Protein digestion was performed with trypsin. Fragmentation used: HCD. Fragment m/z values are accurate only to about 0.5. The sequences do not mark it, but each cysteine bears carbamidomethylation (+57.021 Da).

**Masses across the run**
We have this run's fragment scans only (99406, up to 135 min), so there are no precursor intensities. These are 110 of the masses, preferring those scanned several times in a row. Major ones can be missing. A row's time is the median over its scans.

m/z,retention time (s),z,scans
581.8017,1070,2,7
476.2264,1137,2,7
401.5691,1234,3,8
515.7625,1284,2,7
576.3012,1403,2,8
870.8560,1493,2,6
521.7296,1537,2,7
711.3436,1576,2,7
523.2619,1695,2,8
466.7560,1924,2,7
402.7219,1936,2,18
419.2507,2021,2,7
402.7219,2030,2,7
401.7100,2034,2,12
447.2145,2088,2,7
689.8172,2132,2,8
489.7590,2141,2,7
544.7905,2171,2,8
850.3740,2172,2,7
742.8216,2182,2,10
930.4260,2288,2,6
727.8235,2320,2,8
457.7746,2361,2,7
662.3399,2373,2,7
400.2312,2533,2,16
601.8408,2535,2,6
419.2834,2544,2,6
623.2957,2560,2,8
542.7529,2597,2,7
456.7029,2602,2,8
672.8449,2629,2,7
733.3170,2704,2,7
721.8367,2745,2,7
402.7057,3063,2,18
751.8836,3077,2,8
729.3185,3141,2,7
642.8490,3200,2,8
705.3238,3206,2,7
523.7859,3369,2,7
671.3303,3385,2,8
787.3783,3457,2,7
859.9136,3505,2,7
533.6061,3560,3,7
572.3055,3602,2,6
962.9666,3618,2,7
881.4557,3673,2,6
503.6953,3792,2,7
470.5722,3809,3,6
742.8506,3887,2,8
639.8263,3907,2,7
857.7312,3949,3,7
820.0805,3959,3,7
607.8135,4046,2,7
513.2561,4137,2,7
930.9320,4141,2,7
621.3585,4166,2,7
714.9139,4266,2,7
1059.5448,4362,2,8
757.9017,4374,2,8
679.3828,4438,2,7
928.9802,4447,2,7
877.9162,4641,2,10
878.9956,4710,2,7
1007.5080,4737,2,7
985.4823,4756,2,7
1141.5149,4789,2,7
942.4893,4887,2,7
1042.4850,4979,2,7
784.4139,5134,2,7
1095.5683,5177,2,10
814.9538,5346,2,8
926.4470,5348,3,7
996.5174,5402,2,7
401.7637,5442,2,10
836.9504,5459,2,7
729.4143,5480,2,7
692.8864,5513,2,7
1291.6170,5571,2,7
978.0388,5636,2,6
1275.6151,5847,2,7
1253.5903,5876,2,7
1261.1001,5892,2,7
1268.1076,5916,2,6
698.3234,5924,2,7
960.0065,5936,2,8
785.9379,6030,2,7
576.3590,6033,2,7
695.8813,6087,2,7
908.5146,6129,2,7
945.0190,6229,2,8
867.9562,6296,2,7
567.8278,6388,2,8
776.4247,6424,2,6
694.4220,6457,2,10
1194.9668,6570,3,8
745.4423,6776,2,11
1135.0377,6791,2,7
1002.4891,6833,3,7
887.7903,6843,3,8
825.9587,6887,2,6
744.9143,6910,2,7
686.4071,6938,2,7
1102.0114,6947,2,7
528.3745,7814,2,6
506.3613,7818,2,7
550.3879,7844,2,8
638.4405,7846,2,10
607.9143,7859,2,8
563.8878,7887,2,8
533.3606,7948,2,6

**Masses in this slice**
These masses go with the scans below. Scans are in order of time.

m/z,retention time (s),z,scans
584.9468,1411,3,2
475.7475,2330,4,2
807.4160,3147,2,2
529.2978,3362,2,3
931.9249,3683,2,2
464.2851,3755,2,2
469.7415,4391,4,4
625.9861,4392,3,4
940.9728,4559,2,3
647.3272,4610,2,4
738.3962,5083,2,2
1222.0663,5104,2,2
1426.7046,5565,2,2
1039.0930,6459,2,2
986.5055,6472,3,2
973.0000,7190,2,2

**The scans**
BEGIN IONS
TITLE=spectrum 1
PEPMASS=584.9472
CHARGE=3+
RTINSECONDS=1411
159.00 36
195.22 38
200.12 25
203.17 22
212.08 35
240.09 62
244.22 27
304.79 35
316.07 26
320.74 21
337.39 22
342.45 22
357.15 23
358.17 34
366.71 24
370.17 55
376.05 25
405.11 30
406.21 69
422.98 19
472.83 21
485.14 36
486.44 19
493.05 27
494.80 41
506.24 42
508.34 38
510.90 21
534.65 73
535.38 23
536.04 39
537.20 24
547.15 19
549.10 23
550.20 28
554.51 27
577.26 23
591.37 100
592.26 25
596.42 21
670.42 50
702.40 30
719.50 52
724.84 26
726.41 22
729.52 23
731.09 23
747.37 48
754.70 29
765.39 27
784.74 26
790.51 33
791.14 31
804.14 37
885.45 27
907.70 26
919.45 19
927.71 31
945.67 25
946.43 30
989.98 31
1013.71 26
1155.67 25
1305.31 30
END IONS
Possible peptides:
1. EQELGHAPTAQGQSSGR | 90%
Peak annotations: 406.21 [y4] | 422.98 [b8-H2O++] | 494.80 [y10++] | 534.65 [y5] | 591.37 [y6] | 592.26 [y6 iso1] | 702.40 [y7-NH3] | 719.50 [y7] | 747.37 [b7-H2O] | 765.39 [b7] | 790.51 [y8]

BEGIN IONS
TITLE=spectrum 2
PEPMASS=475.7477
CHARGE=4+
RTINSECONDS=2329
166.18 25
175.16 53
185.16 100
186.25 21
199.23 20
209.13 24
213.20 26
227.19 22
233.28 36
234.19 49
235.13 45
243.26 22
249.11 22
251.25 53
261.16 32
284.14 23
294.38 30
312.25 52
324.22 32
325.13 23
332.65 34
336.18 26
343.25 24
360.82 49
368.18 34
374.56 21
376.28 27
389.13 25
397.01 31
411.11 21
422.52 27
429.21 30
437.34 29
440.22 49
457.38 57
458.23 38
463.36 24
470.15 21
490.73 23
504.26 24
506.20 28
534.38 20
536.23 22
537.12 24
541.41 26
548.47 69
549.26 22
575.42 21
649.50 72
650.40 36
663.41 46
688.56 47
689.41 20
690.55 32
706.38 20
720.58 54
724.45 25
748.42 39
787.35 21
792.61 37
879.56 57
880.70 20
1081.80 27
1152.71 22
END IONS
Possible peptides:
1. LVIHADVATTSEDHVHR | 99%
Peak annotations: 175.16 [y1] | 185.16 [a2] | 213.20 [b2] | 312.25 [y2] | 397.01 [y6++] | 463.36 [b4] | 490.73 [y8++] | 534.38 [b5] | 541.41 [y9++] | 548.47 [y4] | 649.50 [b6] | 650.40 [b6 iso1] | 663.41 [y5] | 748.42 [b7] | 792.61 [y6] | 879.56 [y7] | 880.70 [y7 iso1] | 1152.71 [y10]

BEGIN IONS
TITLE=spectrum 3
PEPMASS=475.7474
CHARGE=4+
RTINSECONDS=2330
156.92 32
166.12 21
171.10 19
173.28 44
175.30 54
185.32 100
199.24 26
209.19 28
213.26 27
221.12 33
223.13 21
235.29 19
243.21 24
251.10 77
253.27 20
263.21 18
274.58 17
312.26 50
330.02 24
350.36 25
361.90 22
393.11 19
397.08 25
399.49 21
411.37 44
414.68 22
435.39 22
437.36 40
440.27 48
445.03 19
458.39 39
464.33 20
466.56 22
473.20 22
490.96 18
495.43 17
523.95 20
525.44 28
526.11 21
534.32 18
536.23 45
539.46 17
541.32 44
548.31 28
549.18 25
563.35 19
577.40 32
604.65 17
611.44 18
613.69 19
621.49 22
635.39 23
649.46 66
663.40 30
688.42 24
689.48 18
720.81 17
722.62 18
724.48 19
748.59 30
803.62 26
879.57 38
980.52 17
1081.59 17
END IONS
Same precursor as scan 2 and at about the same time. Recurring here: scan 2's b7, y1, y2, y4, y5, y7, y8++ and y9++.
Possible peptides:
1. LVIHADVATTSEDHVHR | 99%
Peak annotations: 156.92 [y2++] | 175.30 [y1] | 185.32 [a2] | 213.26 [b2] | 312.26 [y2] | 411.37 [y3] | 435.39 [a4] | 440.27 [y7++] | 490.96 [y8++] | 534.32 [b5] | 541.32 [y9++] | 548.31 [y4] | 621.49 [a6] | 649.46 [b6] | 663.40 [y5] | 748.59 [b7] | 879.57 [y7] | 980.52 [y8] | 1081.59 [y9]

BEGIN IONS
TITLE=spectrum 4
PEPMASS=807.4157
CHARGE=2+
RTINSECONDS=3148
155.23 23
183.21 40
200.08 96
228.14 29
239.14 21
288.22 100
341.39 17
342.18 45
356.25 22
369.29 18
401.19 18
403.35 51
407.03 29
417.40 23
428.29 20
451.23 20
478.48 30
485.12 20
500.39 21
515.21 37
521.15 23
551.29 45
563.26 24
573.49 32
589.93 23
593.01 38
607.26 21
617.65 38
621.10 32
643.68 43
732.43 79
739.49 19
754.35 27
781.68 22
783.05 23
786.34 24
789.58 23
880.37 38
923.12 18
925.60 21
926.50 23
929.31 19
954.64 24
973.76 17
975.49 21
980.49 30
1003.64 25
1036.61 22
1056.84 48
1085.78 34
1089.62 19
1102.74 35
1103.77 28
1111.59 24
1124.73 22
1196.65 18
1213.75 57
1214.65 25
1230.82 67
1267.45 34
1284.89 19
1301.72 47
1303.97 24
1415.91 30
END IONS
Possible peptides:
1. AQLAQQNQSIEDLR | 99%
Peak annotations: 183.21 [b2-NH3] | 200.08 [b2] | 288.22 [y2] | 356.25 [a4] | 403.35 [y3] | 732.43 [y6] | 754.35 [b7] | 1102.74 [y9] | 1103.77 [y9 iso1] | 1230.82 [y10] | 1301.72 [y11]

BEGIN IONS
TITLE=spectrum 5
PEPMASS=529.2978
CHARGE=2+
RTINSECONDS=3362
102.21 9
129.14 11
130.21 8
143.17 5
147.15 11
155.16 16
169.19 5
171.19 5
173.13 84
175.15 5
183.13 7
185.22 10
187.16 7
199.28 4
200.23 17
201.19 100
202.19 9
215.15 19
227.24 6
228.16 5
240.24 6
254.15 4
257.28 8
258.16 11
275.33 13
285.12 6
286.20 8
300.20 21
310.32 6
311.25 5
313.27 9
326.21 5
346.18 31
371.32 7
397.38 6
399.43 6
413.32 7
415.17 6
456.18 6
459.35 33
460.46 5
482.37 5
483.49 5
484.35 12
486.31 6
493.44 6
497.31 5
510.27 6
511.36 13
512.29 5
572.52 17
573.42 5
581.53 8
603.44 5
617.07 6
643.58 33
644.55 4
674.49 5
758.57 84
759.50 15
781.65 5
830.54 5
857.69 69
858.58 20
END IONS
Possible peptides:
1. AEVDALLAQK | 99%
Peak annotations: 129.14 [y1-H2O] | 147.15 [y1] | 173.13 [a2] | 183.13 [b2-H2O] | 201.19 [b2] | 257.28 [y2-H2O] | 258.16 [y2-NH3] | 275.33 [y2] | 300.20 [b3] | 346.18 [y3] | 397.38 [b4-H2O] | 415.17 [b4] | 459.35 [y4] | 460.46 [y4 iso1] | 486.31 [b5] | 572.52 [y5] | 573.42 [y5 iso1] | 581.53 [b6-H2O] | 643.58 [y6] | 644.55 [y6 iso1] | 758.57 [y7] | 759.50 [y7 iso1] | 857.69 [y8] | 858.58 [y8 iso1]

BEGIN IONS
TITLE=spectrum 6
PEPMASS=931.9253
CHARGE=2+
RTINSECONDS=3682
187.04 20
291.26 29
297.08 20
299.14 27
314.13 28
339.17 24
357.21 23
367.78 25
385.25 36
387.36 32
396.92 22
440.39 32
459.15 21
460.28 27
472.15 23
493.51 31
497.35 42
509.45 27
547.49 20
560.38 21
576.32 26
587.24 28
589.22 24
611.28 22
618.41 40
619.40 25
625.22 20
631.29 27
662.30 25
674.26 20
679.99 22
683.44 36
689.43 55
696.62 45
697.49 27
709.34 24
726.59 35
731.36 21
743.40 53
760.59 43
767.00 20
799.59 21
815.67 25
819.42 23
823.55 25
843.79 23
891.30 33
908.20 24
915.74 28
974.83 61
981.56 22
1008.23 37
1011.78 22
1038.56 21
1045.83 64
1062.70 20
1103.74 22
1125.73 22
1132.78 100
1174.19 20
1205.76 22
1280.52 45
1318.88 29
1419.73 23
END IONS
Possible peptides:
1. VGDDGTWSADVAAPTEGSK | 99%
Peak annotations: 291.26 [y3] | 387.36 [b4] | 618.41 [y6] | 689.43 [y7] | 731.36 [b7] | 760.59 [y8] | 974.83 [y10] | 1045.83 [y11] | 1103.74 [b11] | 1132.78 [y12] | 1318.88 [y13] | 1419.73 [y14]

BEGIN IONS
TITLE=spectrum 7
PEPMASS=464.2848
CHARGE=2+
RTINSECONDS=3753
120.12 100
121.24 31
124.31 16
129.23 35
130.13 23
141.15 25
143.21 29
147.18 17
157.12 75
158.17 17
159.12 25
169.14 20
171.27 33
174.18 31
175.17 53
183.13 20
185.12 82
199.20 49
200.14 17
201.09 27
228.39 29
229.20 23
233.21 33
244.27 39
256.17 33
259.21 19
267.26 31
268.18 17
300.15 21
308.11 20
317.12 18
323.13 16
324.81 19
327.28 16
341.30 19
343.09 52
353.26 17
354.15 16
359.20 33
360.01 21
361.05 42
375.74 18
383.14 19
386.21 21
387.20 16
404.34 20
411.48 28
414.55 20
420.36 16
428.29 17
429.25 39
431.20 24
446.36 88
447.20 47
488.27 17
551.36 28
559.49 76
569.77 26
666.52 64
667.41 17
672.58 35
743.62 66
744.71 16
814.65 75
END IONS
Possible peptides:
1. LAALAELAR | 99%
Peak annotations: 157.12 [a2 or y1-H2O] | 175.17 [y1] | 185.12 [b2] | 228.39 [a3 or y2-H2O] | 256.17 [b3] | 341.30 [y3-H2O or a4] | 359.20 [y3] | 488.27 [y4] | 551.36 [b6-H2O] | 559.49 [y5] | 672.58 [y6] | 743.62 [y7] | 744.71 [y7 iso1] | 814.65 [y8]

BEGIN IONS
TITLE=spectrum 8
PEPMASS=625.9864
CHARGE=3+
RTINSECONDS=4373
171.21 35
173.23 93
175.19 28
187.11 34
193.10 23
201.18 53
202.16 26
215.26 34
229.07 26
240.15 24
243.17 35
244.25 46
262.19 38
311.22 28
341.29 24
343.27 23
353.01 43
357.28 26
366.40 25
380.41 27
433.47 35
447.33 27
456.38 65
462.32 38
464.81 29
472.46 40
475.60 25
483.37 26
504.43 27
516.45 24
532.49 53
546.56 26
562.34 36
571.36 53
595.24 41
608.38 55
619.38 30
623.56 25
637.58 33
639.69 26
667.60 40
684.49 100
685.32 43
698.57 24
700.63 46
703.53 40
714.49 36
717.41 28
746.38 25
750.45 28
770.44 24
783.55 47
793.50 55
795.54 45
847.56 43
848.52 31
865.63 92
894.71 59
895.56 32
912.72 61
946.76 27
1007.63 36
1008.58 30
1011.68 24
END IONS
Possible peptides:
1. ELHSLGLDVEVLDHGDK | 99%
Peak annotations: 215.26 [a2] | 262.19 [y2] | 380.41 [b3] | 433.47 [b8++] | 456.38 [y4] | 571.36 [y5] | 637.58 [b6] | 684.49 [y6] | 685.32 [y6 iso1] | 750.45 [b7] | 770.44 [b14-H2O++] | 783.55 [y7] | 865.63 [b8 or b16++] | 912.72 [y8] | 1011.68 [y9]

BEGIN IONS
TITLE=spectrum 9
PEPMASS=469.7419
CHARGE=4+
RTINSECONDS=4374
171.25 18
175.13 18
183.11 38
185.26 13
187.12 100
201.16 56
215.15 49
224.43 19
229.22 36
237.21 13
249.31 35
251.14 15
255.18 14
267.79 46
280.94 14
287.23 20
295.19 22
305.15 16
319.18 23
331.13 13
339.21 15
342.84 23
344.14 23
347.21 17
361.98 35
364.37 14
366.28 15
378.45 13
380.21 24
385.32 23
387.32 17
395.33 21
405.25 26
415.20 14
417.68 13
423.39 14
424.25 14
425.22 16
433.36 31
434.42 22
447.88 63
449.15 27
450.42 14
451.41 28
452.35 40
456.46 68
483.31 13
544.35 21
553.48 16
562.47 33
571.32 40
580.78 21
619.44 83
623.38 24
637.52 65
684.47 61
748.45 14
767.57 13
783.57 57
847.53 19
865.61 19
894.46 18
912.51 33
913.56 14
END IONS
The same neutral mass as scan 8, in a different charge state and at about the same time. Recurring here: scan 8's b3, b6, y4, y5, y6, y7 and y8.
Possible peptides:
1. ELHSLGLDVEVLDHGDK | 99%
Peak annotations: 215.15 [a2] | 305.15 [y8+++] | 319.18 [y3] | 342.84 [y6++] | 380.21 [b3] | 433.36 [b8++ or y12+++] | 456.46 [y4] | 562.47 [b5-H2O] | 571.32 [y5] | 619.44 [b6-H2O] | 637.52 [b6] | 684.47 [y6] | 783.57 [y7] | 865.61 [b8 or b16++] | 912.51 [y8] | 913.56 [y8 iso1]

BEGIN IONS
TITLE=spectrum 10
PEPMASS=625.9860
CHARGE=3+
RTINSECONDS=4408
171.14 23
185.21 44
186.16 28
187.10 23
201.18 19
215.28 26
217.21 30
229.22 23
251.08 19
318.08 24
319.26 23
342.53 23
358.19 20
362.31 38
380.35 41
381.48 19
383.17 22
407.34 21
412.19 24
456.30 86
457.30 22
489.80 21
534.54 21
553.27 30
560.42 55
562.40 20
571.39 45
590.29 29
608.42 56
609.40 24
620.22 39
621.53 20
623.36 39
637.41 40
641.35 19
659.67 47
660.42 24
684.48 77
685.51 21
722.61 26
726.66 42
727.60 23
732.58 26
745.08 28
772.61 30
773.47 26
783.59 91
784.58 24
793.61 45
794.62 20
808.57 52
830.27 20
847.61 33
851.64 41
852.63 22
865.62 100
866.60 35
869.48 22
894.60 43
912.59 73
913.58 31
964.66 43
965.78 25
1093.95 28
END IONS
The same precursor as scan 8. Shared peaks include that scan's b3, b6, y4, y5, y6, y7 and y8.
Possible peptides:
1. ELHSLGLDVEVLDHGDK | 99%
Peak annotations: 215.28 [a2] | 362.31 [b3-H2O] | 380.35 [b3] | 456.30 [y4] | 457.30 [y4 iso1] | 562.40 [b5-H2O] | 571.39 [y5] | 637.41 [b6] | 684.48 [y6] | 685.51 [y6 iso1] | 732.58 [b7-H2O] | 783.59 [y7] | 784.58 [y7 iso1] | 865.62 [b8 or b16++] | 912.59 [y8] | 913.58 [y8 iso1] | 964.66 [b9] | 965.78 [b9 iso1]

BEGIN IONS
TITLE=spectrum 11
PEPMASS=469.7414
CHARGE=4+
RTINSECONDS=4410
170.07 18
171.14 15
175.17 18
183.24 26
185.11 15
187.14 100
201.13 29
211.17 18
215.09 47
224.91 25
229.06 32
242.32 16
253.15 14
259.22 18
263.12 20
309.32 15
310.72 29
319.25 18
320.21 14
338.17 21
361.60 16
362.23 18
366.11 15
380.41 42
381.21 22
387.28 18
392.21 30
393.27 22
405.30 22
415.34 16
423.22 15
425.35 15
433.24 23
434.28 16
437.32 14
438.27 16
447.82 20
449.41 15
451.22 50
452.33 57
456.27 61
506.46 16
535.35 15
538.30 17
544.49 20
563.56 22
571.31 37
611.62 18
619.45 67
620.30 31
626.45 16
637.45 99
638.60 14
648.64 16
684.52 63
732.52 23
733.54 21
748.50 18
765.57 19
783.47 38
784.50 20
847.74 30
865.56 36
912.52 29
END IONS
Same neutral mass as scan 10, at another charge and at about the same time. The peaks in common include scan 10's b3, b6, y4, y5, y6, y7 and y8.
Possible peptides:
1. ELHSLGLDVEVLDHGDK | 99%
Peak annotations: 215.09 [a2] | 319.25 [y3] | 362.23 [b3-H2O] | 380.41 [b3] | 433.24 [b8++ or y12+++] | 438.27 [y4-H2O] | 456.27 [y4] | 506.46 [y9++] | 571.31 [y5] | 619.45 [b6-H2O] | 620.30 [b6-H2O iso1] | 637.45 [b6] | 638.60 [b6 iso1] | 684.52 [y6] | 732.52 [b7-H2O] | 783.47 [y7] | 784.50 [y7 iso1] | 865.56 [b8 or b16++] | 912.52 [y8]

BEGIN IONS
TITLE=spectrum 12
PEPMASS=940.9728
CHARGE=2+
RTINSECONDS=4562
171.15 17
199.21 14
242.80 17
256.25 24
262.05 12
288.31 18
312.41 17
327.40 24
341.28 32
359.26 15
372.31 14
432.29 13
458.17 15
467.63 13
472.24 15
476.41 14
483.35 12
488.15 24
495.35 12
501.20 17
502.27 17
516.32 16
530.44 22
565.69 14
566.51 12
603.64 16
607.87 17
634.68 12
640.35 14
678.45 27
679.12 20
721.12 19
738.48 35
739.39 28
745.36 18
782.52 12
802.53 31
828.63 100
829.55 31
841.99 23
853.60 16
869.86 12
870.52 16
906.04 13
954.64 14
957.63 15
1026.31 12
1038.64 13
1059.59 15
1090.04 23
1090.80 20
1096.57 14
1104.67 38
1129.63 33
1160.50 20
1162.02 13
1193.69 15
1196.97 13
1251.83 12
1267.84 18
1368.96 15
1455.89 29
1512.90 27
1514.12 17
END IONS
Possible peptides:
1. VVGIGSTYFEPQDVQGGK | 99%
Peak annotations: 199.21 [b2] | 256.25 [b3] | 634.68 [y11++] | 828.63 [y8] | 829.55 [y8 iso1] | 841.99 [y16++] | 957.63 [y9] | 1104.67 [y10] | 1267.84 [y11] | 1368.96 [y12] | 1455.89 [y13] | 1512.90 [y14]

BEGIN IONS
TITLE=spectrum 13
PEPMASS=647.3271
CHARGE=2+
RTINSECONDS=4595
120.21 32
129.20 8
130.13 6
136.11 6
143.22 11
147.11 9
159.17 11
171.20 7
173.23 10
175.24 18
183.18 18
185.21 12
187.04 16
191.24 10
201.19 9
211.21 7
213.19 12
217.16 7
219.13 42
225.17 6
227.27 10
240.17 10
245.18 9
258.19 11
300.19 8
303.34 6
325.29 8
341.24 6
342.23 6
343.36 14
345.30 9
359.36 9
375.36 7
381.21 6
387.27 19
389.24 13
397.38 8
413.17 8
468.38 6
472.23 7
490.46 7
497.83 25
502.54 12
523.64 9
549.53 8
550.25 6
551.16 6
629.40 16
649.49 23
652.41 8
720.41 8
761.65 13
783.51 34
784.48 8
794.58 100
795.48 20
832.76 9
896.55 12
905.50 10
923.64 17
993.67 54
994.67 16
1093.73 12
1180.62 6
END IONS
Possible peptides:
1. LSGLEPFYPDR | 99%
Peak annotations: 120.21 [imm F] | 136.11 [imm Y] | 173.23 [a2] | 175.24 [y1] | 183.18 [b2-H2O] | 201.19 [b2] | 240.17 [b3-H2O] | 258.19 [b3] | 343.36 [a4] | 387.27 [y3] | 550.25 [y4] | 794.58 [y6] | 795.48 [y6 iso1] | 905.50 [y7-H2O] | 923.64 [y7] | 1093.73 [y9] | 1180.62 [y10]

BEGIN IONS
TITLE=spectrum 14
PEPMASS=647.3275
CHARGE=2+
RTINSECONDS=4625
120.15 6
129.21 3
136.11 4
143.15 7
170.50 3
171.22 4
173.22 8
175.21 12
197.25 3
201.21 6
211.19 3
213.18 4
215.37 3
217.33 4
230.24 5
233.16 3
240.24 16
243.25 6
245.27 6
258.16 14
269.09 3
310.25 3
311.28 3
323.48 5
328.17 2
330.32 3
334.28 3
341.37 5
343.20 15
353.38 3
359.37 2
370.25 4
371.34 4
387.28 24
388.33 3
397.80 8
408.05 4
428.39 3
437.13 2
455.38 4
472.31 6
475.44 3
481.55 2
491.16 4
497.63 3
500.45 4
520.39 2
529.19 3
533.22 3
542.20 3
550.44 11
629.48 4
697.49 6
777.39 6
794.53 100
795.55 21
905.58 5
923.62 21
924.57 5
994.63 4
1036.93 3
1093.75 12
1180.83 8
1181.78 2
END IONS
The same precursor as scan 13. The peaks in common include that scan's b3, y1, y3, y4, y6, y7, y9 and y10.
Possible peptides:
1. LSGLEPFYPDR | 99%
Peak annotations: 120.15 [imm F] | 136.11 [imm Y] | 173.22 [a2] | 175.21 [y1] | 201.21 [b2] | 230.24 [a3] | 240.24 [b3-H2O] | 258.16 [b3] | 343.20 [a4] | 353.38 [b4-H2O] | 370.25 [y3-NH3] | 387.28 [y3] | 388.33 [y3 iso1] | 397.80 [y6++] | 500.45 [b5] | 550.44 [y4] | 697.49 [y5] | 794.53 [y6] | 795.55 [y6 iso1] | 905.58 [y7-H2O] | 923.62 [y7] | 924.57 [y7 iso1] | 1093.75 [y9] | 1180.83 [y10] | 1181.78 [y10 iso1]

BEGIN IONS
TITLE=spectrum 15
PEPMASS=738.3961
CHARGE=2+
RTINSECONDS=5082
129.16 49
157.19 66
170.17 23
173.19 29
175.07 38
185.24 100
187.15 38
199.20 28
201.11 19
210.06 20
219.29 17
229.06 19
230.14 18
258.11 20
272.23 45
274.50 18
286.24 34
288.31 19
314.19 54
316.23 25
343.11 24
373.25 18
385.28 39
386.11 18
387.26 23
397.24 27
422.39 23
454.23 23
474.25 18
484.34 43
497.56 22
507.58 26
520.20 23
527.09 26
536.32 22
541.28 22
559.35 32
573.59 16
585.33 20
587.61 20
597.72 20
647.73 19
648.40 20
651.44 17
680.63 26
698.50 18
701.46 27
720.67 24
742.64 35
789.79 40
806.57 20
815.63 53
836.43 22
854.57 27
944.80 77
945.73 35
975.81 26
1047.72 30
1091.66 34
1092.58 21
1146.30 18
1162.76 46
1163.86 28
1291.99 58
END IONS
Possible peptides:
1. AIEAFENNLSVLR | 99%
Peak annotations: 157.19 [a2] | 175.07 [y1] | 185.24 [b2] | 286.24 [a3] | 288.31 [y2] | 314.19 [b3] | 385.28 [b4] | 387.26 [y3] | 474.25 [y4] | 587.61 [y5] | 701.46 [y6] | 815.63 [y7] | 944.80 [y8] | 945.73 [y8 iso1] | 1091.66 [y9] | 1092.58 [y9 iso1] | 1162.76 [y10] | 1163.86 [y10 iso1] | 1291.99 [y11]

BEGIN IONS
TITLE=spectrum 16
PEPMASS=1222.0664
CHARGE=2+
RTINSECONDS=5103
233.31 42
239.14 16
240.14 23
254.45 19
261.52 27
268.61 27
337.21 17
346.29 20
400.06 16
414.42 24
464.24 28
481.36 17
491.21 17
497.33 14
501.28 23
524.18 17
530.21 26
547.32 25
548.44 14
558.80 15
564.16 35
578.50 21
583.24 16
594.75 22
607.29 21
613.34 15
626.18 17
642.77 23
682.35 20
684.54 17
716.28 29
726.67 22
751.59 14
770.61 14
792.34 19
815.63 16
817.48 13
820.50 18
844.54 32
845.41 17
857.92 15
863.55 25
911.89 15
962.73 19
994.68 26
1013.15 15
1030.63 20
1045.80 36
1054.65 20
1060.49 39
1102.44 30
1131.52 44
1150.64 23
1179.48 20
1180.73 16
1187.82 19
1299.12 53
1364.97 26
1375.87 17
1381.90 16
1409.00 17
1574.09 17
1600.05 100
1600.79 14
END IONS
Possible peptides:
1. YSETTFDPGTQDANTVVVDIDR | 90%
Peak annotations: 233.31 [b2-H2O] | 481.36 [b4] | 815.63 [y7] | 844.54 [b7] | 845.41 [b7 iso1] | 1030.63 [y9] | 1600.05 [y15]

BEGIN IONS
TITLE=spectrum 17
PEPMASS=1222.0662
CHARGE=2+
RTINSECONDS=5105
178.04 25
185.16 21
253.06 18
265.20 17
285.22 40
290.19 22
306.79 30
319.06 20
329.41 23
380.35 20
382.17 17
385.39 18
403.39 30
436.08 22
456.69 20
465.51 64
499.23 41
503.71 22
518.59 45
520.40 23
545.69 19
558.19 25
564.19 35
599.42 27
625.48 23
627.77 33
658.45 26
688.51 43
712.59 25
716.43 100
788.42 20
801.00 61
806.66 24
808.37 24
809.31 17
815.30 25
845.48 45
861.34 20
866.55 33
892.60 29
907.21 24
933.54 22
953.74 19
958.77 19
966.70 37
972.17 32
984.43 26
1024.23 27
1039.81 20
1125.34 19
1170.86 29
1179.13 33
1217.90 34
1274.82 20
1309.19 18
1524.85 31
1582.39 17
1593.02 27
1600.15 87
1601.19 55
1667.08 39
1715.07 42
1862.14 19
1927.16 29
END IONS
Possible peptides:
1. YSETTFDPGTQDANTVVVDIDR | 90%
Peak annotations: 290.19 [y2] | 380.35 [b3] | 385.39 [y3-H2O] | 403.39 [y3] | 518.59 [y4] | 599.42 [y5-H2O] | 716.43 [y6] | 1600.15 [y15] | 1601.19 [y15 iso1] | 1715.07 [y16] | 1862.14 [y17]

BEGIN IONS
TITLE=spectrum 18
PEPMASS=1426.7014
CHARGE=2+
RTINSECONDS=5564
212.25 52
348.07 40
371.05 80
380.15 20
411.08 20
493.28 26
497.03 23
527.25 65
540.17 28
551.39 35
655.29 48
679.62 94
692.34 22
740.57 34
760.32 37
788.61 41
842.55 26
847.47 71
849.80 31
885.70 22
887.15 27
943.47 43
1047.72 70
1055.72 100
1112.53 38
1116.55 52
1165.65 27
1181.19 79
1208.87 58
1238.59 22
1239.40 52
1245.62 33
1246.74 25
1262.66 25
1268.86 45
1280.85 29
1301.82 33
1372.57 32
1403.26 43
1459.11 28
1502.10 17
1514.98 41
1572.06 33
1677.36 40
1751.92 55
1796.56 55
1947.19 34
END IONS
Possible peptides:
1. SQPDVYESSSSLVTAGTSGIPGAGESLVR at M+1 | 60%
Peak annotations: 411.08 [b4-NH3] | 527.25 [b5] | 788.61 [y8] | 885.70 [y9] | 1055.72 [y11] | 1262.66 [b12-H2O] | 1280.85 [b12] | 1572.06 [y17]

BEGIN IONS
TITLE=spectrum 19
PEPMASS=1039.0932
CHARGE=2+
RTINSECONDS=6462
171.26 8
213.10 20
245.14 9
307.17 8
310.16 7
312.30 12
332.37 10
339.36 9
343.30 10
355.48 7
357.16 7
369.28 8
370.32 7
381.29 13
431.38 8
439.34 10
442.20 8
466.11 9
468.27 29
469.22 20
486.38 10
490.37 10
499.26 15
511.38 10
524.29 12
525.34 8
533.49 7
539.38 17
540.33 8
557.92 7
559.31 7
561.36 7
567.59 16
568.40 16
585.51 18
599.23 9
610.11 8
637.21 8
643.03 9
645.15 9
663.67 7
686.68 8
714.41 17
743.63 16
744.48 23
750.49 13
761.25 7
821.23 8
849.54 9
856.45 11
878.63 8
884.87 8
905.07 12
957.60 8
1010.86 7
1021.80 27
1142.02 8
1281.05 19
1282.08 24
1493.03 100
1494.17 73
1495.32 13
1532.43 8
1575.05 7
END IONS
Possible peptides:
1. VGVETVPDPTLLLPTDAIVK | 90%
Peak annotations: 486.38 [b5] | 567.59 [b6-H2O] | 585.51 [b6] | 743.63 [y7] | 1281.05 [y12] | 1493.03 [y14] | 1494.17 [y14 iso1] | 1575.05 [y15-NH3]

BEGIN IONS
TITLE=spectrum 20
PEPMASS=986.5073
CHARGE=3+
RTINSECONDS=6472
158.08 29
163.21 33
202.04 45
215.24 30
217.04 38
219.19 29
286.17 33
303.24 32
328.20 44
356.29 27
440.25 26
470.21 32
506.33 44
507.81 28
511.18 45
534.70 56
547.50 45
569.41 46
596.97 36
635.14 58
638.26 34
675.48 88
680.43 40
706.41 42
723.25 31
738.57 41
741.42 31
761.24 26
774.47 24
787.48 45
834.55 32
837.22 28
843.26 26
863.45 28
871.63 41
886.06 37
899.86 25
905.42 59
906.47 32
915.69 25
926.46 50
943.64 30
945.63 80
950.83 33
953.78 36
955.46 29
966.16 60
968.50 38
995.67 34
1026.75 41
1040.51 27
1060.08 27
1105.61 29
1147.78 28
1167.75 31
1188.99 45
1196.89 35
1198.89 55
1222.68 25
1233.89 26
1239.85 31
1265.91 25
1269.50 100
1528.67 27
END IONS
Possible peptides: no peptide assigned

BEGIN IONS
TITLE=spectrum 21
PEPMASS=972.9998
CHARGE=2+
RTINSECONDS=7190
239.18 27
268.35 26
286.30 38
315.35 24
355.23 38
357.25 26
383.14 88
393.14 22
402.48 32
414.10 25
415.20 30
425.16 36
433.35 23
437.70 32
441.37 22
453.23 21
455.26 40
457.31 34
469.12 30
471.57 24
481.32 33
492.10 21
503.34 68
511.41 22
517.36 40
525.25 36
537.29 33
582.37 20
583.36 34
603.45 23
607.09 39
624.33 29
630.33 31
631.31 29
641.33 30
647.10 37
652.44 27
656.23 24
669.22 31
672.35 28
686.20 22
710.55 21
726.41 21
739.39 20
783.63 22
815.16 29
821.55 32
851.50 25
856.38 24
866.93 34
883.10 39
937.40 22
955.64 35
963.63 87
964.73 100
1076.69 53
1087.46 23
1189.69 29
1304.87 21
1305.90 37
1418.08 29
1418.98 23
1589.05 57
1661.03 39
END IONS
Possible peptides:
1. DGIAGNLDLLGEFIDSPAK | 99%
Peak annotations: 268.35 [b3-H2O] | 286.30 [b3] | 315.35 [y3] | 357.25 [b4] | 402.48 [y4] | 511.41 [b6-NH3] | 517.36 [y5] | 624.33 [b7-NH3] | 630.33 [y6] | 641.33 [b7] | 739.39 [b8-NH3] | 851.50 [b9-H2O] | 963.63 [y9] | 1076.69 [y10] | 1189.69 [y11] | 1304.87 [y12] | 1418.08 [y13] | 1418.98 [y13 iso1] | 1589.05 [y15]

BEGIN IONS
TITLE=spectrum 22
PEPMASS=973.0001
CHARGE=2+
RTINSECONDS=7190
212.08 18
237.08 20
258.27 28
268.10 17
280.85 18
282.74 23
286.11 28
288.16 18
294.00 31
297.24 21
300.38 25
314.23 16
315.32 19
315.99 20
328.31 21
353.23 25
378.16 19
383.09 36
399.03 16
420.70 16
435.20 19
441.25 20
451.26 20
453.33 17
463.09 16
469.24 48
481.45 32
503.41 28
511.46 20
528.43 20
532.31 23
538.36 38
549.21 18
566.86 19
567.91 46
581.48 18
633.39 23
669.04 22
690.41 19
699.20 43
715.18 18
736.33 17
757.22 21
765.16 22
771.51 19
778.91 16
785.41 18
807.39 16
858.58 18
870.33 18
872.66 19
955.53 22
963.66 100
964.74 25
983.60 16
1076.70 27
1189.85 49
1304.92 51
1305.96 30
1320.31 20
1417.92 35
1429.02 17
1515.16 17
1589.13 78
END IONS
Same precursor as scan 21 and at about the same time. Recurring here: scan 21's b3, y3, y9, y10, y11, y12, y13 and y15.
Possible peptides:
1. DGIAGNLDLLGEFIDSPAK | 99%
Peak annotations: 258.27 [a3] | 268.10 [b3-H2O] | 286.11 [b3] | 297.24 [y3-H2O] | 315.32 [y3] | 511.46 [b6-NH3] | 528.43 [b6] | 963.66 [y9] | 964.74 [y9 iso1] | 1076.70 [y10] | 1189.85 [y11] | 1304.92 [y12] | 1305.96 [y12 iso1] | 1417.92 [y13] | 1429.02 [b14] | 1589.13 [y15]

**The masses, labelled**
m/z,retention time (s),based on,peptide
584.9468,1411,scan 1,EQELGHAPTAQGQSSGR
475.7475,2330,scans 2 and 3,LVIHADVATTSEDHVHR
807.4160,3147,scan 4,AQLAQQNQSIEDLR
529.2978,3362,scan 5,AEVDALLAQK
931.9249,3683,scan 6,VGDDGTWSADVAAPTEGSK
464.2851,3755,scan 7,LAALAELAR
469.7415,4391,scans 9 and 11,ELHSLGLDVEVLDHGDK
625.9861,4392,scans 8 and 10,ELHSLGLDVEVLDHGDK
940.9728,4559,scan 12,VVGIGSTYFEPQDVQGGK
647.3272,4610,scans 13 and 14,LSGLEPFYPDR
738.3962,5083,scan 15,AIEAFENNLSVLR
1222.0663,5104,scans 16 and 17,YSETTFDPGTQDANTVVVDIDR
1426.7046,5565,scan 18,SQPDVYESSSSLVTAGTSGIPGAGESLVR at M+1 (uncertain)
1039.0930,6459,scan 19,VGVETVPDPTLLLPTDAIVK
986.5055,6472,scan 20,unlabelled
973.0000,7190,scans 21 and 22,DGIAGNLDLLGEFIDSPAK